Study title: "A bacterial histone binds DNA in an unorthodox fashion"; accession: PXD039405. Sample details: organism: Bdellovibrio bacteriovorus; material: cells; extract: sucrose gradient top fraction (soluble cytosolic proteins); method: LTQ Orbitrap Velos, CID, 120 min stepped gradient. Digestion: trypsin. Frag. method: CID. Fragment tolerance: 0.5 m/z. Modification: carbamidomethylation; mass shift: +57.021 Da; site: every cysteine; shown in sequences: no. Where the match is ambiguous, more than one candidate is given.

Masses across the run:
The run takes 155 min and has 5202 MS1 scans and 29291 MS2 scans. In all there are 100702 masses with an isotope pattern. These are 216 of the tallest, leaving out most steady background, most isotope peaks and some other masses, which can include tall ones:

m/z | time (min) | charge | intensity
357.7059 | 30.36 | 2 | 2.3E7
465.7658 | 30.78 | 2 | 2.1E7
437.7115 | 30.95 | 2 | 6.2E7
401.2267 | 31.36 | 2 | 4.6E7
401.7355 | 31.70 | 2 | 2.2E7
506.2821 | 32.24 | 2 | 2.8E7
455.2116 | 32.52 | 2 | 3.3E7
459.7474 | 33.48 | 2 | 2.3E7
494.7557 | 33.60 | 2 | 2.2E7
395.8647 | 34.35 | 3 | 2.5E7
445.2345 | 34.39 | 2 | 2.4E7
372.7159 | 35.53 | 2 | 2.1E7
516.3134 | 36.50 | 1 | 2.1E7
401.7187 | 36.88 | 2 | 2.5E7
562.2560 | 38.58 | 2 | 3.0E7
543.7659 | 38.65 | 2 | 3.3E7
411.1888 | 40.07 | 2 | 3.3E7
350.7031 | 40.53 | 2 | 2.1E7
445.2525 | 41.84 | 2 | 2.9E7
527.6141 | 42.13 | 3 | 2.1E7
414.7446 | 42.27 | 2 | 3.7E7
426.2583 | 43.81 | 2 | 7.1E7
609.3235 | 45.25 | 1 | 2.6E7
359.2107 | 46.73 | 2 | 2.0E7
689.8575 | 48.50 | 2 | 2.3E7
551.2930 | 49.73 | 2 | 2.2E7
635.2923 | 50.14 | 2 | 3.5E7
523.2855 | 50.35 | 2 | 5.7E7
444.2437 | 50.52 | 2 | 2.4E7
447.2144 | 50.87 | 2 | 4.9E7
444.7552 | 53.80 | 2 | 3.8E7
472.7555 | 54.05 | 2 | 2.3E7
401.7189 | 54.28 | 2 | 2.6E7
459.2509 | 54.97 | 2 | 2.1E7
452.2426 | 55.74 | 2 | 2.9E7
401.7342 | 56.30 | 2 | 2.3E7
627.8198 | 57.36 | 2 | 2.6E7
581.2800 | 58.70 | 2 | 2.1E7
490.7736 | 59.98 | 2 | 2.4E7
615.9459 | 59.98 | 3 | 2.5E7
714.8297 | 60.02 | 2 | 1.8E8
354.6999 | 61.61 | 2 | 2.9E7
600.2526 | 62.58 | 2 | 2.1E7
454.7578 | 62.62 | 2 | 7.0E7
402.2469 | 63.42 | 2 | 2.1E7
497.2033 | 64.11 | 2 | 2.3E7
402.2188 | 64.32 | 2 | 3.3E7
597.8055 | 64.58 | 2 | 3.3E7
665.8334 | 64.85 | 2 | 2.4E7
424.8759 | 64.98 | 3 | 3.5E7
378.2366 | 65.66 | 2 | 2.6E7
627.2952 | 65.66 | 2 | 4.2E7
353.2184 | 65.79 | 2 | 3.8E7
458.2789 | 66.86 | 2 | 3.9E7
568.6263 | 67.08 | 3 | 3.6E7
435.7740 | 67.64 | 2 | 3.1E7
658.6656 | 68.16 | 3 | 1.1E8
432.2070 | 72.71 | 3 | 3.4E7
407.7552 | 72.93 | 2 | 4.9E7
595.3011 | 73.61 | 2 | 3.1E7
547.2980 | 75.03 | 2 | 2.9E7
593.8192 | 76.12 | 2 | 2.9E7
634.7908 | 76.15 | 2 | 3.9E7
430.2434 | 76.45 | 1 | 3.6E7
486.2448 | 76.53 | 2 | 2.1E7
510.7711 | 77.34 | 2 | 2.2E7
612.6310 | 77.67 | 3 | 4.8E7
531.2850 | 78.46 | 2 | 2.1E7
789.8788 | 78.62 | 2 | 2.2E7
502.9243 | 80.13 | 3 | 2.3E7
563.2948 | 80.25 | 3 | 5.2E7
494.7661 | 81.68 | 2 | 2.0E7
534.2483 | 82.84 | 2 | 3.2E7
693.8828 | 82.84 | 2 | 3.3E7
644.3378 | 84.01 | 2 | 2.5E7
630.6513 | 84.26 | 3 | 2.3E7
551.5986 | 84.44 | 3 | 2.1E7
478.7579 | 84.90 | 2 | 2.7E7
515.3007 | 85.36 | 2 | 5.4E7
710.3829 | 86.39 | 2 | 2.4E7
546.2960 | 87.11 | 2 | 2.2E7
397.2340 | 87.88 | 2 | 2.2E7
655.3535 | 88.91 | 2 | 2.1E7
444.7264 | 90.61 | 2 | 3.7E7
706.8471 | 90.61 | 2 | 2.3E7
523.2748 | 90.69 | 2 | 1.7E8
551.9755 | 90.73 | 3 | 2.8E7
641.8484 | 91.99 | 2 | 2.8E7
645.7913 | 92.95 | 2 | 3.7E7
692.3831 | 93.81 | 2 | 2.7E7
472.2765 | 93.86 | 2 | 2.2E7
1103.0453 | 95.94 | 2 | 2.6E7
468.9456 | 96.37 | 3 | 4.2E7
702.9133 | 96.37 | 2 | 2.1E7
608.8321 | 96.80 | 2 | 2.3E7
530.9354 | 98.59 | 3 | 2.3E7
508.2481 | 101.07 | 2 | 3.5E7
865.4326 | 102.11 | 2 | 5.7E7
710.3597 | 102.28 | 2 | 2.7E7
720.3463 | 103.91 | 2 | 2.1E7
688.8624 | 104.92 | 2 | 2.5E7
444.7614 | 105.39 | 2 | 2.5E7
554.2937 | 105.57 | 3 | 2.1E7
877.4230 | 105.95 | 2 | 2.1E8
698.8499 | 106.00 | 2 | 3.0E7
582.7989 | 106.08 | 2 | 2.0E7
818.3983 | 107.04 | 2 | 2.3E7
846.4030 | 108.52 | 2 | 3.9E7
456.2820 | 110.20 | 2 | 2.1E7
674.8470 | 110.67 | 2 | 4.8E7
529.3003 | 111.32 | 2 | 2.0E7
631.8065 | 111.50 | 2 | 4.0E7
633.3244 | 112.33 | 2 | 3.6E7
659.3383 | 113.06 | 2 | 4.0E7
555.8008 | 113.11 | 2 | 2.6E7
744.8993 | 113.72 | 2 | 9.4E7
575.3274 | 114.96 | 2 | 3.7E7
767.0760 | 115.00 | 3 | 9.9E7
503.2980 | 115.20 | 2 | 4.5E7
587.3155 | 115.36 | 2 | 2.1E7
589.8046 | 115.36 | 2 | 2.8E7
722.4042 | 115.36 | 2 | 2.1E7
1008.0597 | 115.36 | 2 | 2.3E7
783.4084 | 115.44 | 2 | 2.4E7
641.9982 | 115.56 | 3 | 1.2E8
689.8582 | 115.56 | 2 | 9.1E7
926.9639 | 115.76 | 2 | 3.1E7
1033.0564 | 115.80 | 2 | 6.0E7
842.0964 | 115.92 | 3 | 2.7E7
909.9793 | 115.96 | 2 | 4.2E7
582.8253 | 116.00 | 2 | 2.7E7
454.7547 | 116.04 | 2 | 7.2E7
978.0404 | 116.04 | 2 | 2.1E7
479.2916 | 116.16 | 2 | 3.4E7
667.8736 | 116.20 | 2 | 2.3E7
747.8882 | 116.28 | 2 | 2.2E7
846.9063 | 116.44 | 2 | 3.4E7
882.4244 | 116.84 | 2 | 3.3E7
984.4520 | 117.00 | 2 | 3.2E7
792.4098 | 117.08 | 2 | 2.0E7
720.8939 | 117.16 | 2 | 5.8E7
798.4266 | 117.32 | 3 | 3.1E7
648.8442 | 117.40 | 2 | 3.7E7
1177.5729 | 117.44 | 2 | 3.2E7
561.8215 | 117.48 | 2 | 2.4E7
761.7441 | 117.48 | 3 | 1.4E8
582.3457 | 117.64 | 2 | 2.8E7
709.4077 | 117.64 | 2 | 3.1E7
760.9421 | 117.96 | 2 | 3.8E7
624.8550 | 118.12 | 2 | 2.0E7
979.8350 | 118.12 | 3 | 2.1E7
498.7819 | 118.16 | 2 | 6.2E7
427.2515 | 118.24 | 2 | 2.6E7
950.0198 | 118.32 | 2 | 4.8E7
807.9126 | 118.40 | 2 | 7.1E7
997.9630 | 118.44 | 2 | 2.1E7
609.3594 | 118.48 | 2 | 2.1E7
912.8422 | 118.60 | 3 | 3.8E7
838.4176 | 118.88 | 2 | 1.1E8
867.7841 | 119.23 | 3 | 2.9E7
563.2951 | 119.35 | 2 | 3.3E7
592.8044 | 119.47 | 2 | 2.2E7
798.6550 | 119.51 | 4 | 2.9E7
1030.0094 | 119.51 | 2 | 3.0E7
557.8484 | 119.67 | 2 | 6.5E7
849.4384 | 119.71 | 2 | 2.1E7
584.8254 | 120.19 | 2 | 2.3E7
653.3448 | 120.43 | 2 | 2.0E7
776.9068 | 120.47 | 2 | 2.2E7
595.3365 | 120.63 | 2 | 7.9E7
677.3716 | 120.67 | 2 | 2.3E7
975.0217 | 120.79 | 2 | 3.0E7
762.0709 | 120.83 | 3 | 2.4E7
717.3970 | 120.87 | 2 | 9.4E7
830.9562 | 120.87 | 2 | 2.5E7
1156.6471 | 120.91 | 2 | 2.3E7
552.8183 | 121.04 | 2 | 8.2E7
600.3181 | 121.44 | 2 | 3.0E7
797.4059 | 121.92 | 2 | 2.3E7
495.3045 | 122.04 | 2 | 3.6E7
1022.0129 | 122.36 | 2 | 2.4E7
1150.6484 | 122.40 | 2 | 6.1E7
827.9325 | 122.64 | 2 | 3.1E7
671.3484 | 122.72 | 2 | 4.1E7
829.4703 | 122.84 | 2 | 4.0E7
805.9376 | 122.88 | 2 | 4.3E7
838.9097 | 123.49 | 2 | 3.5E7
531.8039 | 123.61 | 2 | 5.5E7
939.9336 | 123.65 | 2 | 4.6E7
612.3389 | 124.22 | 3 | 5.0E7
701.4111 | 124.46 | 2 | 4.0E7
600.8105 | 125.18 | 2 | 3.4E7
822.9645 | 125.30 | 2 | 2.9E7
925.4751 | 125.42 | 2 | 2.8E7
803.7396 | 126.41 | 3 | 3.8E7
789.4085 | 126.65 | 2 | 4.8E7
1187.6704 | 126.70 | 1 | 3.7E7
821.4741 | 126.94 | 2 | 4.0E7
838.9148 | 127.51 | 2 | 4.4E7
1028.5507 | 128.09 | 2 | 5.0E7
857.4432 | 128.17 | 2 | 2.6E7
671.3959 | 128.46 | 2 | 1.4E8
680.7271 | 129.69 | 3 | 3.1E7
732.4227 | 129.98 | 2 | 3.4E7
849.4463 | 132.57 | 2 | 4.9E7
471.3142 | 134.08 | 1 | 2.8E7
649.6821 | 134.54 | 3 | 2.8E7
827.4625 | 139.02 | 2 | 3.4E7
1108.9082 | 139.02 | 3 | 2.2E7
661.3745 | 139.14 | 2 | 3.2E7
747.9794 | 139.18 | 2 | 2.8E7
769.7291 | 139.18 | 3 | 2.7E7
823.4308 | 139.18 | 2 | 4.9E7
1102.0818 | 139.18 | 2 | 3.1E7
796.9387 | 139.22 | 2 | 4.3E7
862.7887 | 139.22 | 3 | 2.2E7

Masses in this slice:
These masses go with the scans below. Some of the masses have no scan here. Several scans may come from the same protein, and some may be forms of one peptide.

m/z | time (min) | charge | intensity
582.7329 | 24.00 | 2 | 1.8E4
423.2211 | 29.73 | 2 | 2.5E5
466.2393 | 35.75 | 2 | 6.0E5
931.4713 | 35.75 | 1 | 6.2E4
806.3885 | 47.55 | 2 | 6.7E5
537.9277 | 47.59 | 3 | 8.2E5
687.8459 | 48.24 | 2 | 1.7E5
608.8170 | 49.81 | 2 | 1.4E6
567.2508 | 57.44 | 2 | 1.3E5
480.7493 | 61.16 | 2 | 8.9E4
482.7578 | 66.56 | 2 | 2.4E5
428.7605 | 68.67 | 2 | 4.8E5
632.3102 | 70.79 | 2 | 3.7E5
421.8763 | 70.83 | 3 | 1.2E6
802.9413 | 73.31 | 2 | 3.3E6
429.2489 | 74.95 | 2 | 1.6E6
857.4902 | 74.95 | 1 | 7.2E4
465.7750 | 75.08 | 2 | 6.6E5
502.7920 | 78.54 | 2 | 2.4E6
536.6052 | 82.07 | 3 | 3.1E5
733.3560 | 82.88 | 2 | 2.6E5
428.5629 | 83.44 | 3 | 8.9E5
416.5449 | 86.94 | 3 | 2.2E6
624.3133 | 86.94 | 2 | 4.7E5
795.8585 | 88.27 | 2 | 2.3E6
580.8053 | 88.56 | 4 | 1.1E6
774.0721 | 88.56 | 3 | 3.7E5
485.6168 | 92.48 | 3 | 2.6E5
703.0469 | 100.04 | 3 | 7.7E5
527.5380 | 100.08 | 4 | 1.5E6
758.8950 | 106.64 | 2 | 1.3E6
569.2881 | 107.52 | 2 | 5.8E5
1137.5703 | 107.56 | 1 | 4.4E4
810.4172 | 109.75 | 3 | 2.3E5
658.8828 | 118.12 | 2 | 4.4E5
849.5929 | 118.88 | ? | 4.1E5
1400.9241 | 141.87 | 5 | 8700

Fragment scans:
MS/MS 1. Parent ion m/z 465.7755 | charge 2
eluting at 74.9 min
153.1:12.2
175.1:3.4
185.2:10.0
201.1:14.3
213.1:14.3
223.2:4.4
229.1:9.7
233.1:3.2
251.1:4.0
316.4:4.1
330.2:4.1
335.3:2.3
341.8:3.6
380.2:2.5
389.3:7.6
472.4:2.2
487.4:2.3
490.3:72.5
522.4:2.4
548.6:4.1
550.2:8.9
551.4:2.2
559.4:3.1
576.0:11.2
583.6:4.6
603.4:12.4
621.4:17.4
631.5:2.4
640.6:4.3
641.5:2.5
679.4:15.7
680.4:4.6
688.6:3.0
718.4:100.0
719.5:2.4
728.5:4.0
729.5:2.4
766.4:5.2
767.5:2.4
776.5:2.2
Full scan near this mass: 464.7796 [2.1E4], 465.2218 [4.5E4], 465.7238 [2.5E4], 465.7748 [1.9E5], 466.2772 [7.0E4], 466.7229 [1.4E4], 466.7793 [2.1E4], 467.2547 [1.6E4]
Ion assignments: 175.1 y1+ +R; 389.3 y3+ +TI; 490.3 y4+ +T; 621.4 y5+ +M; 718.4 y6+ +P; 213.1 b2+ +LV; 472.4 y4-H2O+; 603.4 y5-H2O+; 185.2 a2+; 728.5 a7+; 719.5 y6+ M+1
ID: LVPMTTIR
ID confidence: 0.99
Source protein: Dihydrolipoyllysine-residue succinyltransferase component of 2-oxoglutarate dehydrogenase complex (sucB, Q6MJP1)

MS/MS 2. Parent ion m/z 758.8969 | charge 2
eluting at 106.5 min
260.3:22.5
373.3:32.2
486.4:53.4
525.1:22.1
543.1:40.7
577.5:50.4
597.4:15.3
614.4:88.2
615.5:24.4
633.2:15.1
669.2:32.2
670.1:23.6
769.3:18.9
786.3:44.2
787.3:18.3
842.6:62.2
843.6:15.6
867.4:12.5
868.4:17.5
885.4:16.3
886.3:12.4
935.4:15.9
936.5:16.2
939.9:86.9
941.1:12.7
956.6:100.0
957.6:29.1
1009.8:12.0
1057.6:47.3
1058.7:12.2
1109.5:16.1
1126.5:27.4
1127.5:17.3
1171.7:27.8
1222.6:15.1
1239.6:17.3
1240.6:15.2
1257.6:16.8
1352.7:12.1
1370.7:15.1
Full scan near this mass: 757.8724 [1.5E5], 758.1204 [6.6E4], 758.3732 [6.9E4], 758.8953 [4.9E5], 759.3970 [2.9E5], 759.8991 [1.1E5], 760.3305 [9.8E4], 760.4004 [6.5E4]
Ion assignments: 260.3 y2+ +LK; 373.3 y3+ +L; 486.4 y4+ +L; 614.4 y5+ +Q; 842.6 y7+ +EV; 956.6 y8+ +N; 1057.6 y9+ +T; 1171.7 y10+ +N; 1257.6 b11+; 1370.7 b12+ +L; 597.4 y5-NH3+; 577.5 y10-H2O++; 543.1 b5-H2O+; 786.3 b7-H2O+; 885.4 b8-H2O+; 1126.5 b10-H2O+; 1239.6 b11-H2O+; 1352.7 b12-H2O+; 615.5 y5+ M+1; 843.6 y7+ M+1; 957.6 y8+ M+1; 1058.7 y9+ M+1
ID: ESENTNEVQLLLK
ID confidence: 0.99
Source protein: Uncharacterized protein TP-0789 domain-containing protein (Bd3159, Q6MIJ7)

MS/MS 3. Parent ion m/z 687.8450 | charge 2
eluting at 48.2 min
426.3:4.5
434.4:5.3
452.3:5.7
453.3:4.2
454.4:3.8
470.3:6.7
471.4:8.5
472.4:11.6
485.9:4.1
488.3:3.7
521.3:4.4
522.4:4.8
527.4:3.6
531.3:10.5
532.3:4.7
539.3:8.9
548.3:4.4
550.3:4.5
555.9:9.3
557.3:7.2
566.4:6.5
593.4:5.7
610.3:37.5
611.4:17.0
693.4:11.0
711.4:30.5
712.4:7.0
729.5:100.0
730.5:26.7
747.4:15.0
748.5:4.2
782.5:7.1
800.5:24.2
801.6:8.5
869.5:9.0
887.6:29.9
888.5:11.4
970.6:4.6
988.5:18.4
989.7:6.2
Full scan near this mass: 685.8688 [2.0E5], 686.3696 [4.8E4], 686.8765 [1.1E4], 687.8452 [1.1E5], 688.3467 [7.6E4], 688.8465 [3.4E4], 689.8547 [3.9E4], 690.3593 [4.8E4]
Ion assignments: 434.4 y4+; 531.3 y5+ +P; 729.5 y7+ +TP; 800.5 y8+ +A; 887.6 y9+ +S; 988.5 y10+ +T; 488.3 b5+; 747.4 b8+ +SAT; 610.3 y6-H2O+; 711.4 y7-H2O+; 782.5 y8-H2O+; 869.5 y9-H2O+; 970.6 y10-H2O+; 470.3 b5-H2O+; 557.3 b6-H2O+; 532.3 y5+ M+1; 730.5 y7+ M+1; 748.5 b8+ M+1; 801.6 y8+ M+1; 888.5 y9+ M+1; 989.7 y10+ M+1
ID: LDGTTSATPPTGTR
ID confidence: 0.99
Source protein: IPT/TIG domain-containing protein (Bd2639, Q6MJX7)

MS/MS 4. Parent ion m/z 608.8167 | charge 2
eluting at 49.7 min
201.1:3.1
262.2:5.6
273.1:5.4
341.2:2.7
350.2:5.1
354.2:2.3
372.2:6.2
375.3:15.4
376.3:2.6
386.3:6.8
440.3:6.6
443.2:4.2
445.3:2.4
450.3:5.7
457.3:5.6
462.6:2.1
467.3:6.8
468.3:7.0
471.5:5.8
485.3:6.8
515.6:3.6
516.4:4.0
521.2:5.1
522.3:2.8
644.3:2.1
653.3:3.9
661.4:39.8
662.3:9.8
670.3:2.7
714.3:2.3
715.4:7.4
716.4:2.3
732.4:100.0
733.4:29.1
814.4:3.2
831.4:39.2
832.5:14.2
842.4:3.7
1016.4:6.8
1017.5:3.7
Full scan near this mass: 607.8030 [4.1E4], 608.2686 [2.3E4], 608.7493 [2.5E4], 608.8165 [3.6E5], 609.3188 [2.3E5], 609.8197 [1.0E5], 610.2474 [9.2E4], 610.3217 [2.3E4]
Ion assignments: 262.2 y2+ +SR; 375.3 y3+ +I; 661.4 y6+ +NGD; 732.4 y7+ +A; 831.4 y8+ +V; 1016.4 y10+ +GQ; 201.1 b2+ +LS; 386.3 b4+ +GQ; 485.3 b5+ +V; 670.3 b7+ +AN; 842.4 b9+ +GD; 644.3 y6-NH3+; 714.3 y7-H2O+; 715.4 y7-NH3+; 467.3 b5-H2O+; 468.3 b5-NH3+; 653.3 b7-NH3+; 457.3 a5+; 376.3 y3+ M+1; 662.3 y6+ M+1; 716.4 y7-NH3+ M+1; 733.4 y7+ M+1; 832.5 y8+ M+1; 1017.5 y10+ M+1
ID: LSGQVANGDISR
ID confidence: 0.99
Source protein: Uncharacterized protein TP-0789 domain-containing protein (Bd3159, Q6MIJ7)

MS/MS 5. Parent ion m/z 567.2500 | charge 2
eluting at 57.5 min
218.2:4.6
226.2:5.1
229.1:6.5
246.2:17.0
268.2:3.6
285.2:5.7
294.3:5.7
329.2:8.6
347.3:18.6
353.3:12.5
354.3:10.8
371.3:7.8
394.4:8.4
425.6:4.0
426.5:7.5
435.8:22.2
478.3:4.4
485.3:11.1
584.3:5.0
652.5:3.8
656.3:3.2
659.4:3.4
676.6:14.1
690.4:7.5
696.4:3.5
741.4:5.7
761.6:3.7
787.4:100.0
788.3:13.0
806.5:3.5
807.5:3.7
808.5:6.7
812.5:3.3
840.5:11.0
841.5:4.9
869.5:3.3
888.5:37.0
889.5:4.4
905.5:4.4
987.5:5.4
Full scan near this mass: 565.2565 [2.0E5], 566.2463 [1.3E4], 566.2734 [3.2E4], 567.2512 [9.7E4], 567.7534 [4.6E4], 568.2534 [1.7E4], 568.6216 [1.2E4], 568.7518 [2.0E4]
Ion assignments: 478.3 y4+; 690.4 y6+ +PD; 787.4 y7+ +P; 394.4 y7++; 888.5 y8+ +T; 246.2 b2+ +NM; 347.3 b3+ +T; 656.3 b6+ +PPD; 987.5 b9+ +AEM; 435.8 y8-H2O++; 229.1 b2-NH3+; 329.2 b3-H2O+; 218.2 a2+; 788.3 y7+ M+1; 889.5 y8+ M+1
ID: NMTPPDAEMK
ID confidence: 0.99
Source protein: Signal recognition particle protein (srp54, Q6ML93)

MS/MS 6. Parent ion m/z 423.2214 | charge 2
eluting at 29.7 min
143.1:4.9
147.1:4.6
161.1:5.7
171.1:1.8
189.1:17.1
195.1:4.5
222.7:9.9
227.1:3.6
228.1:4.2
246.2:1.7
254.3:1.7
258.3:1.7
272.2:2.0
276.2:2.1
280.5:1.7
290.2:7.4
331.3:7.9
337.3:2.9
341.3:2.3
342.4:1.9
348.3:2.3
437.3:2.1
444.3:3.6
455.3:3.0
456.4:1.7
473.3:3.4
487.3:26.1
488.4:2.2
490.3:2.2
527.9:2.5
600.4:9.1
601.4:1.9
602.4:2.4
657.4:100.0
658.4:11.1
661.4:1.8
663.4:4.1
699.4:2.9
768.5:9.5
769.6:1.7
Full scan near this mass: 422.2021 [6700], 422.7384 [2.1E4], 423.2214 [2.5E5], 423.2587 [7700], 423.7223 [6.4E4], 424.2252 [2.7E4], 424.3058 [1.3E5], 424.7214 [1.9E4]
Ion assignments: 147.1 y1+ +K; 276.2 y2+ +E; 487.3 y4+ +NP; 600.4 y5+ +I; 657.4 y6+ +G; 189.1 b2+ +ST; 246.2 b3+ +G; 473.3 b5+ +IN; 699.4 b7+ +PE; 171.1 b2-H2O+; 228.1 b3-H2O+; 341.3 b4-H2O+; 455.3 b5-H2O+; 161.1 a2+; 331.3 a4+; 488.4 y4+ M+1; 601.4 y5+ M+1; 658.4 y6+ M+1
ID: STGINPEK
ID confidence: 0.99
Source protein: Uncharacterized protein (Bd2498, Q6MKA8)

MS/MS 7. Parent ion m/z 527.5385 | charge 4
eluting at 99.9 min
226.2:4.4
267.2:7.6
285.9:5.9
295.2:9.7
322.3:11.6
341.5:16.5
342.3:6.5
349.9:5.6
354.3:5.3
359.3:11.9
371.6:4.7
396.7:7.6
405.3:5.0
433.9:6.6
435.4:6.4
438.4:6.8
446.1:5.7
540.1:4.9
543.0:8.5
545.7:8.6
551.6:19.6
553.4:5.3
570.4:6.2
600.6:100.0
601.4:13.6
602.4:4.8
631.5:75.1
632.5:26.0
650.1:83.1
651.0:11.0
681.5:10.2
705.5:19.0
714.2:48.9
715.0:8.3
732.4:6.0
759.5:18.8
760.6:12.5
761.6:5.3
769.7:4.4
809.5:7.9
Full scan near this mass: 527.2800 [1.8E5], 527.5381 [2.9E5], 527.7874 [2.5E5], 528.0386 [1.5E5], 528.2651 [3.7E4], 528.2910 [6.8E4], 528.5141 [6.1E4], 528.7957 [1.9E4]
Ion assignments: 543.0 y9++; 600.6 y10++ +D; 650.1 y11++ +V; 714.2 y12++ +Q; 551.6 y14+++ +PQ; 553.4 b5+; 681.5 b6+ +Q; 341.5 b6++; 809.5 b7+ +Q; 405.3 b7++
ID: KVDLPQQVDFVHVQAVER
ID confidence: 0.90
Source protein: Hypoxanthine phosphoribosyltransferase (hprT, Q6MRG3)

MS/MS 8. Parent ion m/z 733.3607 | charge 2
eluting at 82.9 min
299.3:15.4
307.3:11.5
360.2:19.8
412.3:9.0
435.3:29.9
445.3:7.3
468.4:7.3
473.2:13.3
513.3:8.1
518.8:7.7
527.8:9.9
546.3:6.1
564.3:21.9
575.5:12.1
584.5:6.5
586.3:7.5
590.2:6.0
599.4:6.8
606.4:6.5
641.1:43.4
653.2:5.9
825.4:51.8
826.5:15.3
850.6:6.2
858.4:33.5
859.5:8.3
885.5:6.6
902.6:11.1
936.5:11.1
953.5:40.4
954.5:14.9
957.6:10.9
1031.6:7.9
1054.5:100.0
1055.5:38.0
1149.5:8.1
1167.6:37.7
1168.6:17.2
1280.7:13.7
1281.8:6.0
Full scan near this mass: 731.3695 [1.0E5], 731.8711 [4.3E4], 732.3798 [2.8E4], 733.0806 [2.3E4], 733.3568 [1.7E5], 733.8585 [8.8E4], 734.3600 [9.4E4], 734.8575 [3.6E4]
Ion assignments: 307.3 y2+ +CK; 435.3 y4+ +GA; 564.3 y5+ +E; 825.4 y7+ +NF; 953.5 y8+ +Q; 1054.5 y9+ +T; 527.8 y9++; 1167.6 y10+ +L; 584.5 y10++; 1280.7 y11+ +L; 641.1 y11++; 299.3 b3+ +GQL; 412.3 b4+ +L; 513.3 b5+ +T; 902.6 b8+ +QNF; 1031.6 b9+ +E; 360.2 y3-H2O+; 546.3 y5-H2O+; 936.5 y8-NH3+; 468.4 y8-H2O++; 518.8 y9-H2O++; 1149.5 y10-H2O+; 575.5 y10-H2O++; 885.5 b8-NH3+; 826.5 y7+ M+1; 954.5 y8+ M+1; 1055.5 y9+ M+1; 1168.6 y10+ M+1; 1281.8 y11+ M+1
ID: GQLLTQNFEGACK
ID confidence: 0.99
Source protein: S-formylglutathione hydrolase (esd, Q6MPF6)

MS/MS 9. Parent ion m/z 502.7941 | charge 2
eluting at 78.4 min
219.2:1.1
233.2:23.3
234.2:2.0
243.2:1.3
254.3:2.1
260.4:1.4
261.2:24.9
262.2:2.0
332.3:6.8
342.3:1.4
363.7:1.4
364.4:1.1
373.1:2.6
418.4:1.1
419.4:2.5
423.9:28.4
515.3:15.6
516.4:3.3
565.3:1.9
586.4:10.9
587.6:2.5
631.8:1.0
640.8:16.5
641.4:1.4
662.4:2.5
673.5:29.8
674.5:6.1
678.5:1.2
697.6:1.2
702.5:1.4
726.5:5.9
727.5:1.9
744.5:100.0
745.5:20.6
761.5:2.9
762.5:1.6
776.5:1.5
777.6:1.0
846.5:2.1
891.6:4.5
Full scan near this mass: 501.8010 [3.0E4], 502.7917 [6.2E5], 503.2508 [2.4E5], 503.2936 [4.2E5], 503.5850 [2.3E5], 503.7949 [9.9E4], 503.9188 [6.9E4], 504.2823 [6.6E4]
Ion assignments: 418.4 y4+; 515.3 y5+ +P; 586.4 y6+ +A; 673.5 y7+ +S; 744.5 y8+ +A; 373.1 y8++; 891.6 y9+ +F; 261.2 b2+ +LF; 332.3 b3+ +A; 419.4 b4+ +S; 745.5 b8+; 726.5 y8-H2O+; 233.2 a2+; 516.4 y5+ M+1; 587.6 y6+ M+1; 674.5 y7+ M+1
ID: LFASAPASLK
ID confidence: 0.99
Source protein: Hypoxanthine phosphoribosyltransferase (hprT, Q6MRG3)

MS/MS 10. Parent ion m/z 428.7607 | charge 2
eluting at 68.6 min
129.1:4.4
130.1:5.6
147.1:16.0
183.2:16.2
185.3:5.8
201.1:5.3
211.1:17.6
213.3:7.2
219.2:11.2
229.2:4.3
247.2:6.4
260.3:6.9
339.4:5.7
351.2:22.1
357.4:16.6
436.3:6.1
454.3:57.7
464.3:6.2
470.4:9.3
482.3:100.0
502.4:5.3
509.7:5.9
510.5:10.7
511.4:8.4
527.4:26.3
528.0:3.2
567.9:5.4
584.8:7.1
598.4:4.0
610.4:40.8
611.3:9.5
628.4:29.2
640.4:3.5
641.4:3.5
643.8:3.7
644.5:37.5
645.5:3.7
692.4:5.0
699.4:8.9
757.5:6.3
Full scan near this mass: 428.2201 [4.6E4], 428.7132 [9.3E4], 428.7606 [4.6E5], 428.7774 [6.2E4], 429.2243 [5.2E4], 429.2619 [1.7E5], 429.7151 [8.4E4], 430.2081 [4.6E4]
Ion assignments: 147.1 y1+ +K; 260.3 y2+ +I; 357.4 y3+ +P; 470.4 y4+ +I; 527.4 y5+ +G; 628.4 y6+ +T; 229.2 b2+ +EV; 129.1 y1-H2O+; 130.1 y1-NH3+; 510.5 y5-NH3+; 211.1 b2-H2O+; 482.3 b5-H2O+; 692.4 b7-H2O+; 201.1 a2+
ID: EVTGIPIK
ID confidence: 0.98
Source protein: Signal recognition particle protein (srp54, Q6ML93)

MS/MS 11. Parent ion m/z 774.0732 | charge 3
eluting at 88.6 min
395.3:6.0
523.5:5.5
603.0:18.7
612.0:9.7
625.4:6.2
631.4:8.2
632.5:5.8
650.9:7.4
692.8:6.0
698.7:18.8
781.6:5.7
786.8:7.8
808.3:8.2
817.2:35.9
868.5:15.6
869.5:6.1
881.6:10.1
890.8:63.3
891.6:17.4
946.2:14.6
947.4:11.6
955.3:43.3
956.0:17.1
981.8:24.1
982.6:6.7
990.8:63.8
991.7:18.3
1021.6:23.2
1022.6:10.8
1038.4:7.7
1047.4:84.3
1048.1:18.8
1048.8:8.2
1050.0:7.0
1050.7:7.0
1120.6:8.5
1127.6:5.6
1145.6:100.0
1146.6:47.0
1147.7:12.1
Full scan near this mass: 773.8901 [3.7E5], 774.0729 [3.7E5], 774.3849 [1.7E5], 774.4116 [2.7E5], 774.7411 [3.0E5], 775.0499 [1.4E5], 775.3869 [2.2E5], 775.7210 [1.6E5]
Ion assignments: 868.5 y8+; 781.6 y14++; 817.2 y15++ +A; 890.8 y16++ +F; 955.3 y17++ +E; 990.8 y18++ +A; 1047.4 y19++ +I; 698.7 y19+++; 650.9 y12-H2O++; 395.3 b4-NH3+; 612.0 b11-H2O++; 881.6 b16++ or y16-H2O++; 981.8 y9+ or y18-H2O++; 869.5 y8+ M+1
ID: QVIAEFANEHTVIHTANLQGK
ID confidence: 0.90
Source protein: Cytidine deaminase (cdd, Q6MKE7)

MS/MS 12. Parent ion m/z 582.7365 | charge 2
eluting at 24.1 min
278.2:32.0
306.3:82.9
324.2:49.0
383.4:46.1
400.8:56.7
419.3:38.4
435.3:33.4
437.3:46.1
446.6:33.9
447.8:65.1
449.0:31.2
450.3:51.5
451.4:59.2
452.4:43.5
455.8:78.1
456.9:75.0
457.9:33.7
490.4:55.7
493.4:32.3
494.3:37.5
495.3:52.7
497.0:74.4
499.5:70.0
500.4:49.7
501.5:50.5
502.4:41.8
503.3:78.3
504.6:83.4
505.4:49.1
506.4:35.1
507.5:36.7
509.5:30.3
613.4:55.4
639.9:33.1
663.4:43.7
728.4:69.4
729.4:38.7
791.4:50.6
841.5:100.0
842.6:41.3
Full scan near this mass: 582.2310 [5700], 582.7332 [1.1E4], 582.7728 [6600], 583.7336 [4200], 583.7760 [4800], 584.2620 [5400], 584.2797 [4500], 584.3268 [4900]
Ion assignments: nothing assigned
ID: unidentified

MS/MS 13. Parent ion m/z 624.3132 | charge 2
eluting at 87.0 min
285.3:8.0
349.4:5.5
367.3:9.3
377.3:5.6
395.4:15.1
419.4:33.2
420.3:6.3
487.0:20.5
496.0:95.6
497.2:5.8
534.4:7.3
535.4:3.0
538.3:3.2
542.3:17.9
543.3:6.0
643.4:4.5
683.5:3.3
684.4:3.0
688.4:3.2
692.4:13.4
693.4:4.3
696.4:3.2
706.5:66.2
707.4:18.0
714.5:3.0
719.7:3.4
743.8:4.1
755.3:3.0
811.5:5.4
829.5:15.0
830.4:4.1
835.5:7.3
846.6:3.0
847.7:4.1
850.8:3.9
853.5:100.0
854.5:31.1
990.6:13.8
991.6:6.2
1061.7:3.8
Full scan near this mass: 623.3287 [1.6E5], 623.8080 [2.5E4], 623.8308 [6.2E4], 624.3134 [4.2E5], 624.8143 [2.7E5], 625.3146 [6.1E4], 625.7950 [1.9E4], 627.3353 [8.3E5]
Ion assignments: 419.4 y3+ +LMR; 534.4 y4+ +D; 706.5 y6+ +TA; 853.5 y7+ +F; 990.6 y8+ +H; 496.0 y8++; 395.4 b4+; 542.3 b5+ +F; 643.4 b6+ +T; 714.5 b7+ +A; 829.5 b8+ +D; 688.4 y6-H2O+; 835.5 y7-H2O+; 487.0 y8-H2O++; 377.3 b4-H2O+; 696.4 b7-H2O+; 811.5 b8-H2O+; 367.3 a4+; 420.3 y3+ M+1; 535.4 y4+ M+1; 543.3 b5+ M+1; 707.4 y6+ M+1; 830.4 b8+ M+1; 854.5 y7+ M+1; 991.6 y8+ M+1
ID: GSIHFTADLMR
ID confidence: 0.99
Source protein: Hypoxanthine phosphoribosyltransferase (hprT, Q6MRG3)

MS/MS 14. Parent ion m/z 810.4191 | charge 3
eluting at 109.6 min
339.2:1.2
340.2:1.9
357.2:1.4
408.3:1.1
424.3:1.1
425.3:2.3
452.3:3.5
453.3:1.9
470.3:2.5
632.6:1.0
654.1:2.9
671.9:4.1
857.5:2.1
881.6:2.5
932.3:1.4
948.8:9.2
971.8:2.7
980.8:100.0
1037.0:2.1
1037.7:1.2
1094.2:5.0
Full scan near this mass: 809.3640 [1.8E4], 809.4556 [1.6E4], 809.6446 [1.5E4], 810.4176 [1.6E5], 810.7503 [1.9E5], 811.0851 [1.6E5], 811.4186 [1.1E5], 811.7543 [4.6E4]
Ion assignments: 857.5 y7+; 881.6 y15++; 980.8 y17++ +PT; 654.1 y17+++; 1037.0 y18++ +I; 1094.2 y19++ +N; 357.2 b3+ +QNN; 470.3 b4+ +I; 971.8 y17-H2O++; 452.3 b4-H2O+
ID: QNNIPTFPTQVGM[Oxidation]KPEEILEK
ID confidence: 0.90
Source protein: Signal recognition particle protein (srp54, Q6ML93)

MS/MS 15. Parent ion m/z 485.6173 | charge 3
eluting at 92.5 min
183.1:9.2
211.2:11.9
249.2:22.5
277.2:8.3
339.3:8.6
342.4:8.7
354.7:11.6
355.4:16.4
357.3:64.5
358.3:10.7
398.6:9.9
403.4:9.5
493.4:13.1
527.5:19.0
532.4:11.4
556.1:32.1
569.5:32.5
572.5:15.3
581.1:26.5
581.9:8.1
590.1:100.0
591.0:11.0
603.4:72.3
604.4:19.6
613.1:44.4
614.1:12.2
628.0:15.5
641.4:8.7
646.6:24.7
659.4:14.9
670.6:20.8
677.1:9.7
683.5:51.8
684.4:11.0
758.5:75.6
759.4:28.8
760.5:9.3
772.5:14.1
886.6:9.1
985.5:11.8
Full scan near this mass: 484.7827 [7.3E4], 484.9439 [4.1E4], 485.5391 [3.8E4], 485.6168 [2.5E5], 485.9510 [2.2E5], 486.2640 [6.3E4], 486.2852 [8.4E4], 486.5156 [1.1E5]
Ion assignments: 357.3 y3+ +PIK; 569.5 y5+ +VI; 683.5 y6+ +N; 342.4 y6++; 590.1 y11++; 646.6 y12++ +L; 277.2 b2+ +YL; 659.4 b6+; 772.5 b7+ +L; 886.6 b8+ +N; 985.5 b9+ +V; 339.3 y3-H2O+; 249.2 a2+; 358.3 y3+ M+1; 684.4 y6+ M+1
ID: YLGHSTLNVIPIK
ID confidence: 0.99
Source protein: IPT/TIG domain-containing protein (Bd2639, Q6MJX7)

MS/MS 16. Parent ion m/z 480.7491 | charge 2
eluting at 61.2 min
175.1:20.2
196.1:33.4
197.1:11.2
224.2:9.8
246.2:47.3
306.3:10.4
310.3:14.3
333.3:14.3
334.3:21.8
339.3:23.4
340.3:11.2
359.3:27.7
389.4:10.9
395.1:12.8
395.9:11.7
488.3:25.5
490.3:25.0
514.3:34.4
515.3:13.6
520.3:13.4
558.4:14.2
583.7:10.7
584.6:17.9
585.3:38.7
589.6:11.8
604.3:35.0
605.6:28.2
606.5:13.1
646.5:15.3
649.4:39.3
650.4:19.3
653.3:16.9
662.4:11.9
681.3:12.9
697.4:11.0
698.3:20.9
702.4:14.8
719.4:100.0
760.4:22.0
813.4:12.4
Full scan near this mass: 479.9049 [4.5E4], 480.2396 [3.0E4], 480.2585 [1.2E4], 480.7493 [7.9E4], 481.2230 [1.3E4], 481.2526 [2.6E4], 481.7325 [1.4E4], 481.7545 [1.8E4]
Ion assignments: nothing assigned
ID: not identified

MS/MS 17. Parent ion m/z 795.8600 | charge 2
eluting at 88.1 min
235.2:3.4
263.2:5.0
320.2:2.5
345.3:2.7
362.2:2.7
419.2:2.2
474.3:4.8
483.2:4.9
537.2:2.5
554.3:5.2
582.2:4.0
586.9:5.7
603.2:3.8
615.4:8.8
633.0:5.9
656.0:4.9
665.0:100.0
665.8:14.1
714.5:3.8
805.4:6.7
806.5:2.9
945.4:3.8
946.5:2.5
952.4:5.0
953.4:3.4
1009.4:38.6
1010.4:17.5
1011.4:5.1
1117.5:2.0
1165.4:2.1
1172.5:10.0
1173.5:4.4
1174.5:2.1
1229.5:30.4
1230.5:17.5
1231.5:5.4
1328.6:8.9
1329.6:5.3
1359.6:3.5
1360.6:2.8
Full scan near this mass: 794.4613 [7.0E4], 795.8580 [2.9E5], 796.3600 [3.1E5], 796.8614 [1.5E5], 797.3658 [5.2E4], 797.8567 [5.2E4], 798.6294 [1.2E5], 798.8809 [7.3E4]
Ion assignments: 345.3 y3+ +LGR; 474.3 y4+ +E; 603.2 y5+ +E; 805.4 y7+ +DS; 952.4 y8+ +M[Oxidation]; 1009.4 y9+ +G; 1172.5 y10+ +Y; 586.9 y10++; 1229.5 y11+ +G; 615.4 y11++; 1328.6 y12+ +V; 665.0 y12++; 714.5 y13++ +V; 263.2 b2+ +YV; 362.2 b3+ +V; 419.2 b4+ +G; 582.2 b5+ +Y; 1117.5 b10+; 1359.6 b12+ +EL; 235.2 a2+; 554.3 a5+; 806.5 y7+ M+1; 953.4 y8+ M+1; 1010.4 y9+ M+1; 1173.5 y10+ M+1; 1230.5 y11+ M+1; 1329.6 y12+ M+1; 1360.6 b12+ M+1
ID: YVVGYGM[Oxidation]DSEELGR
ID confidence: 0.85
Not ruled out: YVVGYGM[Oxidation]DSEEIGR 0.10
I/L variants: identical fragment masses.
Source protein: Hypoxanthine phosphoribosyltransferase (hprT, Q6MRG3)

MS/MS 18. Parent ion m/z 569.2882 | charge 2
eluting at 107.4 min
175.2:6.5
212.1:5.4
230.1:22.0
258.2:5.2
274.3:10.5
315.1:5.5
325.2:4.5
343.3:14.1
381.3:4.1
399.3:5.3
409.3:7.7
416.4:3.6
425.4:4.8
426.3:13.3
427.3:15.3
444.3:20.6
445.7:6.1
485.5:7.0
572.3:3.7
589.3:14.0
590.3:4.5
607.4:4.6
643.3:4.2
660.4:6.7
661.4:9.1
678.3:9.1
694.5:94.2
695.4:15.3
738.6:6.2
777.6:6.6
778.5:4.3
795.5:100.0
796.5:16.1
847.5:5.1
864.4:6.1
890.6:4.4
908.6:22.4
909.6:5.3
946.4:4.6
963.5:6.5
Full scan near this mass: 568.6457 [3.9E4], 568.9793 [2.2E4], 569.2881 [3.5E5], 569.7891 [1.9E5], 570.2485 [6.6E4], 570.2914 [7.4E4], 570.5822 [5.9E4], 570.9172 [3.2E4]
Ion assignments: 175.2 y1+ +R; 274.3 y2+ +V; 694.5 y5+ +YAW; 795.5 y6+ +T; 908.6 y7+ +L; 230.1 b2+ +DN; 343.3 b3+ +L; 444.3 b4+ +T; 607.4 b5+ +Y; 678.3 b6+ +A; 864.4 b7+ +W; 963.5 b8+ +V; 777.6 y6-H2O+; 890.6 y7-H2O+; 212.1 b2-H2O+; 325.2 b3-H2O+; 426.3 b4-H2O+; 427.3 b4-NH3+; 589.3 b5-H2O+; 660.4 b6-H2O+; 661.4 b6-NH3+; 847.5 b7-NH3+; 946.4 b8-NH3+; 315.1 a3+; 695.4 y5+ M+1; 796.5 y6+ M+1; 909.6 y7+ M+1
ID: DNLTYAWVR
ID confidence: 0.99
Source protein: Uncharacterized protein TP-0789 domain-containing protein (Bd3159, Q6MIJ7)

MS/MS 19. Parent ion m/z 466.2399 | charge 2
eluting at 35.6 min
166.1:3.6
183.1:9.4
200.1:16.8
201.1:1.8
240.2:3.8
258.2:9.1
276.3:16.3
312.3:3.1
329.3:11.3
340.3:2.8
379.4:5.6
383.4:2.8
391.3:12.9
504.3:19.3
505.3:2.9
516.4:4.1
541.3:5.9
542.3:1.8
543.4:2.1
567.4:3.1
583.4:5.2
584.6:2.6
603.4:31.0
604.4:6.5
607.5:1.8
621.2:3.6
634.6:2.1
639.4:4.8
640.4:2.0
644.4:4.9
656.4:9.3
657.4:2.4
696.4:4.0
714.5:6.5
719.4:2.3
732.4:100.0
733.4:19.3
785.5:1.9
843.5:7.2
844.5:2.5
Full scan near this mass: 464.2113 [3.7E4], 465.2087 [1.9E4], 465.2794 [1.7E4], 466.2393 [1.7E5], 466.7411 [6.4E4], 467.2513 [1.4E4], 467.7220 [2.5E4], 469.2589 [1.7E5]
Ion assignments: 276.3 y2+ +EK; 391.3 y3+ +D; 504.3 y4+ +I; 603.4 y5+ +V; 732.4 y6+ +E; 200.1 b2+ +AQ; 329.3 b3+ +E; 541.3 b5+ +VI; 656.4 b6+ +D; 785.5 b7+ +E; 258.2 y2-H2O+; 714.5 y6-H2O+; 843.5 y7-NH3+; 183.1 b2-NH3+; 312.3 b3-NH3+; 639.4 b6-NH3+; 505.3 y4+ M+1; 542.3 b5+ M+1; 604.4 y5+ M+1; 640.4 b6-NH3+ M+1; 657.4 b6+ M+1; 733.4 y6+ M+1; 844.5 y7-NH3+ M+1
ID: AQEVIDEK
ID confidence: 0.99
Source protein: Signal recognition particle protein (srp54, Q6ML93)

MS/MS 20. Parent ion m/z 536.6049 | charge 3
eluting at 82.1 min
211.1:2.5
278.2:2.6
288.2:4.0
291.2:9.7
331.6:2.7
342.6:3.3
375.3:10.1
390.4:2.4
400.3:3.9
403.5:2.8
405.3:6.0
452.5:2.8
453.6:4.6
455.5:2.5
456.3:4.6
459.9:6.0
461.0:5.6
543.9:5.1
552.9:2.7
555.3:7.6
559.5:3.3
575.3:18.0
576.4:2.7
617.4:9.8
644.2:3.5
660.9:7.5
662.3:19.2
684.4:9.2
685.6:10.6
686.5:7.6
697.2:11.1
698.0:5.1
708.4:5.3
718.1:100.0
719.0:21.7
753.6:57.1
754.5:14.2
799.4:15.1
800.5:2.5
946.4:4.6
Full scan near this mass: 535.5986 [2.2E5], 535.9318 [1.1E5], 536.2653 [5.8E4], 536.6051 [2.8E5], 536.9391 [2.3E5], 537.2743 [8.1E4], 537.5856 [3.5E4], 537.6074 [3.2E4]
Ion assignments: 288.2 y2+ +IR; 375.3 y3+ +S; 575.3 y5+ +AE; 662.3 y6+ +S; 405.3 y7++ +F; 456.3 b4+; 555.3 b5+ +V; 278.2 b5++; 684.4 b6+ +E; 799.4 b7+ +D; 400.3 b7++; 946.4 b8+ +F; 552.9 b10++ +SA; 617.4 b11++ +E; 660.9 b12++ +S; 644.2 y6-H2O+; 543.9 b10-H2O++; 708.4 b13-H2O++; 576.4 y5+ M+1; 800.5 b7+ M+1
ID: RVAEVEDFSAESIR
ID confidence: 0.99
Source protein: PilZ domain-containing protein (Bd3100, Q6MIQ1)

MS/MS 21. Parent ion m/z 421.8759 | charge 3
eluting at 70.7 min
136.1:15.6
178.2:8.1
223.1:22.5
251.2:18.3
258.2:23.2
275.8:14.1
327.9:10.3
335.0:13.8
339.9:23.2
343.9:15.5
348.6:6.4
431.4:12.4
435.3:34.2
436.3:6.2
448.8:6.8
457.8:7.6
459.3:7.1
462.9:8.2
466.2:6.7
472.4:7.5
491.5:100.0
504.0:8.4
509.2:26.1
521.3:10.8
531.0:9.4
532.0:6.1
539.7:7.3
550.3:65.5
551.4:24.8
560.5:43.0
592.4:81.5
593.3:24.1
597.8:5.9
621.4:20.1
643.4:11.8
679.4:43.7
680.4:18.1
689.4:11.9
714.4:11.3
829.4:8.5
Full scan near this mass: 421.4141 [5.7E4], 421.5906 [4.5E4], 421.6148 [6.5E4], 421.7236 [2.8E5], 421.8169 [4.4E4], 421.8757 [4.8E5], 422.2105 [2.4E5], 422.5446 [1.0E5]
Against scan 13, this peptide measures about 15.99 Da heavier. The peaks in common include scan 13's b6+, b7+ and b8+. Moved by the same mass, divided by the ion's charge: scan 13's y3+ to 435.3, y4+ to 550.3, y8++ to 504.0.
Ion assignments: 435.3 y3+ +LM[Oxidation]R; 550.3 y4+ +D; 275.8 y4++; 621.4 y5+ +A; 504.0 y8++ +HFT; 560.5 y9++ +I; 258.2 b3+ +GSI; 643.4 b6+ +HFT; 714.4 b7+ +A; 829.4 b8+ +D; 348.6 b7-H2O++; 462.9 b9-H2O++; 436.3 y3+ M+1; 551.4 y4+ M+1
ID: GSIHFTADLM[Oxidation]R
ID confidence: 0.99
Source protein: Hypoxanthine phosphoribosyltransferase (hprT, Q6MRG3)

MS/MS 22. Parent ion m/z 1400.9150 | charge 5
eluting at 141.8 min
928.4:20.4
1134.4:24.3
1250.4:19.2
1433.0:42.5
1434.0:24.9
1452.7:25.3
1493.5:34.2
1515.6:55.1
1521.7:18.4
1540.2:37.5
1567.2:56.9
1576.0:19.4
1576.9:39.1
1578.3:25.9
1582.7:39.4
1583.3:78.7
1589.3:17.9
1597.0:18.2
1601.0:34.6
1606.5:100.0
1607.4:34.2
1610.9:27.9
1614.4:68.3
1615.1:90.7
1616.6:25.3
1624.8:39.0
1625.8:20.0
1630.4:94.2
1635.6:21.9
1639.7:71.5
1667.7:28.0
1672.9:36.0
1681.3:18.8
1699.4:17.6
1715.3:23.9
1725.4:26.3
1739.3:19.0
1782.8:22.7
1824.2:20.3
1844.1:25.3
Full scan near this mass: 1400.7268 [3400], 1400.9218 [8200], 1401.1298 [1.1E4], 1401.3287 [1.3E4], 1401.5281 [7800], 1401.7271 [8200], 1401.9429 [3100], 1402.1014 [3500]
Ion assignments: nothing assigned
ID: no reliable match

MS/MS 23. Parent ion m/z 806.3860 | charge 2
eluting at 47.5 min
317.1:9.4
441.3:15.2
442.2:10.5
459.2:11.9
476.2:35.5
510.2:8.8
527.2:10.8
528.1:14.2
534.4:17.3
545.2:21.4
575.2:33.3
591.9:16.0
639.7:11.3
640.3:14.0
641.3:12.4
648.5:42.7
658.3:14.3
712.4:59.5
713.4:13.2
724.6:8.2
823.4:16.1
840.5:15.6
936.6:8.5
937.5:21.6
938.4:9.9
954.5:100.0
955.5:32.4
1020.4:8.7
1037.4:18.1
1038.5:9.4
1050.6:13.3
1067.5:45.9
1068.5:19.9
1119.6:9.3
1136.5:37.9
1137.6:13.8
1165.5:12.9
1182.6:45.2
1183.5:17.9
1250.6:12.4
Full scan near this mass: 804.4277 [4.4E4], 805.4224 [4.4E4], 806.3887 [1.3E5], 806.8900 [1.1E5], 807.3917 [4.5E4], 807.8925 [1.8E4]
Ion assignments: 476.2 y4+; 575.2 y5+ +V; 712.4 y6+ +H; 840.5 y7+ +Q; 954.5 y8+ +N; 1067.5 y9+ +I; 534.4 y9++; 1182.6 y10+ +D; 591.9 y10++; 648.5 y11++ +L; 317.1 b3+ +NSD; 545.2 b5+ +LD; 658.3 b6+ +I; 1037.4 b9+ +NQH; 1136.5 b10+ +V; 1250.6 b11+ +N; 459.2 y4-NH3+; 823.4 y7-NH3+; 937.5 y8-NH3+; 1050.6 y9-NH3+; 1165.5 y10-NH3+; 527.2 b5-H2O+; 528.1 b5-NH3+; 640.3 b6-H2O+; 1020.4 b9-NH3+; 713.4 y6+ M+1; 938.4 y8-NH3+ M+1; 955.5 y8+ M+1; 1038.5 b9+ M+1; 1068.5 y9+ M+1; 1137.6 b10+ M+1; 1183.5 y10+ M+1
ID: NSDLDINQHVNNTK
ID confidence: 0.99
Source protein: Uncharacterized protein (Bd2498, Q6MKA8)

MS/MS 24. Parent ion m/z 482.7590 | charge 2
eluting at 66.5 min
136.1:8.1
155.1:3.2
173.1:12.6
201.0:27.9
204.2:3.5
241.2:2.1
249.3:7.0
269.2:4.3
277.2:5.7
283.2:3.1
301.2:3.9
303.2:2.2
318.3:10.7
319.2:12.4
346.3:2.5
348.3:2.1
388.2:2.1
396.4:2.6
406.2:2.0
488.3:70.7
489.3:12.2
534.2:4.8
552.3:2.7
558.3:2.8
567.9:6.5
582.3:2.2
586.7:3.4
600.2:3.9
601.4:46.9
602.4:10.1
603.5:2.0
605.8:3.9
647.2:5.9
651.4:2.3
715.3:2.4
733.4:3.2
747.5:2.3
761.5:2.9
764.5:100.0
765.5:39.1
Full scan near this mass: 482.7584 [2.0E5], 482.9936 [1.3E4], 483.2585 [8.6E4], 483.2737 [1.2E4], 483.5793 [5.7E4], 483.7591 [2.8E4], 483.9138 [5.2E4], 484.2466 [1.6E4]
Ion assignments: 204.2 y2+ +GK; 318.3 y3+ +N; 488.3 y5+ +GL; 601.4 y6+ +L; 764.5 y7+ +Y; 201.0 b2+ +AE; 534.2 b5+ +YLG; 647.2 b6+ +L; 761.5 b7+ +N; 747.5 y7-NH3+; 346.3 b3-H2O+; 173.1 a2+; 733.4 a7+; 136.1 Y immonium; 489.3 y5+ M+1; 602.4 y6+ M+1; 765.5 y7+ M+1
ID: AEYLGLNGK
ID confidence: 0.99
Source protein: Uncharacterized protein TP-0789 domain-containing protein (Bd3159, Q6MIJ7)

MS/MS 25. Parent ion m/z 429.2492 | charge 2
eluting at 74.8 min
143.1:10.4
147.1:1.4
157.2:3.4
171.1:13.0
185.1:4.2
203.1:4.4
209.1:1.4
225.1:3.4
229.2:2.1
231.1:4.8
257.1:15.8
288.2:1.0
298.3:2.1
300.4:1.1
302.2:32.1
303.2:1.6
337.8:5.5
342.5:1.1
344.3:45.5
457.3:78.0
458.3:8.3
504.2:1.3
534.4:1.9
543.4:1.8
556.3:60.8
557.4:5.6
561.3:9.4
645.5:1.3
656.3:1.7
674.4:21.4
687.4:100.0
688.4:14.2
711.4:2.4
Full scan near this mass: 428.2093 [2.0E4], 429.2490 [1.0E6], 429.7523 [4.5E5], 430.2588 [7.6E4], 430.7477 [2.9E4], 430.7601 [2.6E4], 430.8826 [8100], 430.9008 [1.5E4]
Ion assignments: 147.1 y1+ +K; 457.3 y4+ +PNV; 556.3 y5+ +V; 687.4 y6+ +M; 344.3 y6++; 171.1 b2+ +GL; 302.2 b3+ +M; 711.4 b7+; 143.1 a2+; 458.3 y4+ M+1; 557.4 y5+ M+1; 688.4 y6+ M+1
ID: GLMVPNVK
ID confidence: 0.98
Source protein: Dihydrolipoyllysine-residue succinyltransferase component of 2-oxoglutarate dehydrogenase complex (sucB, Q6MJP1)

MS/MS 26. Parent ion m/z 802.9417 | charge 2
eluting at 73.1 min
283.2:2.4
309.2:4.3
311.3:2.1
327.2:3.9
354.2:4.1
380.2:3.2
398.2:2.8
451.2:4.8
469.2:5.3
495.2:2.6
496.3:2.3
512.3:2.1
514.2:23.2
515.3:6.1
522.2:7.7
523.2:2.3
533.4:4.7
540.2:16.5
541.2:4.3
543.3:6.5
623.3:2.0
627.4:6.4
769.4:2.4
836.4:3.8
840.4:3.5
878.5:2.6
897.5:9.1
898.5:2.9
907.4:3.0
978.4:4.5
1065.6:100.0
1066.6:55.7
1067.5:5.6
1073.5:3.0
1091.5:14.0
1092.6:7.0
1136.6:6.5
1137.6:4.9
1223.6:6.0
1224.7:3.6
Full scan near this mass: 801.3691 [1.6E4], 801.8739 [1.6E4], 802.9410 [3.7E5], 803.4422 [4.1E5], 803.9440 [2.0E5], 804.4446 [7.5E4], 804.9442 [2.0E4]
Ion assignments: 514.2 y6+; 627.4 y7+ +L; 769.4 y9+ +AA; 840.4 y10+ +A; 897.5 y11+ +G; 1065.6 y13+ +PA; 533.4 y13++; 1136.6 y14+ +A; 1223.6 y15+ +S; 311.3 b4+; 469.2 b6+ +AS; 540.2 b7+ +A; 836.4 b11+; 907.4 b12+ +A; 978.4 b13+ +A; 1091.5 b14+ +L; 451.2 b6-H2O+; 522.2 b7-H2O+; 1073.5 b14-H2O+; 283.2 a4+; 354.2 a5+; 512.3 a7+; 515.3 y6+ M+1; 541.2 b7+ M+1; 898.5 y11+ M+1; 1066.6 y13+ M+1; 1092.6 b14+ M+1; 1137.6 y14+ M+1; 1224.7 y15+ M+1
ID: AAAPASAPAGAAALPAAAGK
ID confidence: 0.99
Source protein: Dihydrolipoyllysine-residue succinyltransferase component of 2-oxoglutarate dehydrogenase complex (sucB, Q6MJP1)

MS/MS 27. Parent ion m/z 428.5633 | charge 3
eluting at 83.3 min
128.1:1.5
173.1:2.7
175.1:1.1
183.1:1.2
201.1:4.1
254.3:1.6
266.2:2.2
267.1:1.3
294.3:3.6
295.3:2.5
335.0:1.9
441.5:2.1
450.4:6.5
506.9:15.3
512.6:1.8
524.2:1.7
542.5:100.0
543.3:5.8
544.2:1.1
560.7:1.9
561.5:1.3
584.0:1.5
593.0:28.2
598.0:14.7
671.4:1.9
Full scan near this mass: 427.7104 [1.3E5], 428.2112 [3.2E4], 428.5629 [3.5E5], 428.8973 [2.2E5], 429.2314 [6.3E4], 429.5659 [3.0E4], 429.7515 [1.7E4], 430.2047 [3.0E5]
Ion assignments: 450.4 y7++; 506.9 y8++ +L; 542.5 y9++ +A; 593.0 y10++ +T; 201.1 b2+ +VT; 173.1 a2+
ID: VTALEVFHPDR
ID confidence: 0.99
Source protein: Signal recognition particle protein (srp54, Q6ML93)

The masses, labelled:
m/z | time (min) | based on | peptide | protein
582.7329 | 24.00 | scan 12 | unlabelled | -
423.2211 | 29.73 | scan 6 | STGINPEK | Uncharacterized protein (Q6MKA8)
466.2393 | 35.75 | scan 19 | AQEVIDEK | srp54
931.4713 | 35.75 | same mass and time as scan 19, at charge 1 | AQEVIDEK | srp54
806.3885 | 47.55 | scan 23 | NSDLDINQHVNNTK | Uncharacterized protein (Q6MKA8)
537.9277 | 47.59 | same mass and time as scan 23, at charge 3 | NSDLDINQHVNNTK | Uncharacterized protein (Q6MKA8)
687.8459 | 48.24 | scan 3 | LDGTTSATPPTGTR | IPT/TIG domain-containing protein (Q6MJX7)
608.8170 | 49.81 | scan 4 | LSGQVANGDISR | Uncharacterized protein TP-0789 domain-containing protein (Q6MIJ7)
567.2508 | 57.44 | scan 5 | NMTPPDAEMK | srp54
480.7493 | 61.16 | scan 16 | unlabelled | -
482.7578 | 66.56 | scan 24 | AEYLGLNGK | Uncharacterized protein TP-0789 domain-containing protein (Q6MIJ7)
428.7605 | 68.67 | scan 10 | EVTGIPIK | srp54
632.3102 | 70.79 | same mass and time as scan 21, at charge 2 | GSIHFTADLM[Oxidation]R | hprT
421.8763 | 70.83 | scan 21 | GSIHFTADLM[Oxidation]R | hprT
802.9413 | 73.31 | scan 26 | AAAPASAPAGAAALPAAAGK | sucB
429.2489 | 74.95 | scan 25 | GLMVPNVK | sucB
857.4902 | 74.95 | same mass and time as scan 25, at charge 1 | GLMVPNVK | sucB
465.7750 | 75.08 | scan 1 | LVPMTTIR | sucB
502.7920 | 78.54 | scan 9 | LFASAPASLK | hprT
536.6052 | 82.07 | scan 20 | RVAEVEDFSAESIR | PilZ domain-containing protein (Q6MIQ1)
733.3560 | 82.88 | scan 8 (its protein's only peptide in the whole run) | GQLLTQNFEGACK | esd (rests on one peptide)
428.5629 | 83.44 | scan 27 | VTALEVFHPDR | srp54
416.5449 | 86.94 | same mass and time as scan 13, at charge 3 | GSIHFTADLMR | hprT
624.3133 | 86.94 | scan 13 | GSIHFTADLMR | hprT
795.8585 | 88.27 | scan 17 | YVVGYGM[Oxidation]DSEELGR | hprT
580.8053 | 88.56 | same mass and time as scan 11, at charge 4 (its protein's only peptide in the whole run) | QVIAEFANEHTVIHTANLQGK | cdd (rests on one peptide)
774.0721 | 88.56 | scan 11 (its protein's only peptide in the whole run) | QVIAEFANEHTVIHTANLQGK | cdd (rests on one peptide)
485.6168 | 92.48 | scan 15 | YLGHSTLNVIPIK | IPT/TIG domain-containing protein (Q6MJX7)
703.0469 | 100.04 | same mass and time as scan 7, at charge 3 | KVDLPQQVDFVHVQAVER | hprT
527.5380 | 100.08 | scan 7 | KVDLPQQVDFVHVQAVER | hprT
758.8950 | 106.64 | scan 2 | ESENTNEVQLLLK | Uncharacterized protein TP-0789 domain-containing protein (Q6MIJ7)
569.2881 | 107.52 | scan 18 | DNLTYAWVR | Uncharacterized protein TP-0789 domain-containing protein (Q6MIJ7)
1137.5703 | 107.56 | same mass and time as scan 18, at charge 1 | DNLTYAWVR | Uncharacterized protein TP-0789 domain-containing protein (Q6MIJ7)
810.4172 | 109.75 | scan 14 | QNNIPTFPTQVGM[Oxidation]KPEEILEK | srp54
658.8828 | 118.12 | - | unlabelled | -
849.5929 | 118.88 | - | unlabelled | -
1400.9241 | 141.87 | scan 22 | unlabelled | -

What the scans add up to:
- Scans 1, 25 and 26: 3 peptides of Dihydrolipoyllysine-residue succinyltransferase component of 2-oxoglutarate dehydrogenase complex (sucB, Q6MJP1). These scans cover residues 97-116, 192-199 and 292-299 of its 419 residues.
- Scans 2, 4, 18 and 24: 4 peptides of Uncharacterized protein TP-0789 domain-containing protein (Bd3159, Q6MIJ7). These scans cover residues 104-115, 127-139, 143-151 and 164-172 of its 231 residues.
- Scans 3 and 15: 2 peptides of IPT/TIG domain-containing protein (Bd2639, Q6MJX7). These scans cover residues 286-298 and 669-682 of its 943 residues.
- Scans 5, 10, 14, 19 and 27: 5 peptides of Signal recognition particle protein (srp54, Q6ML93). These scans cover residues 160-180, 270-277, 285-295, 313-320 and 371-380 of its 450 residues.
- Scans 6 and 23: 2 peptides of Uncharacterized protein (Bd2498, Q6MKA8). These scans cover residues 141-148 and 165-178 of its 257 residues.
- Scans 7, 9, 13, 17 and 21: 4 peptides of Hypoxanthine phosphoribosyltransferase (hprT, Q6MRG3). These scans cover residues 45-73, 112-121 and 149-162 of its 172 residues.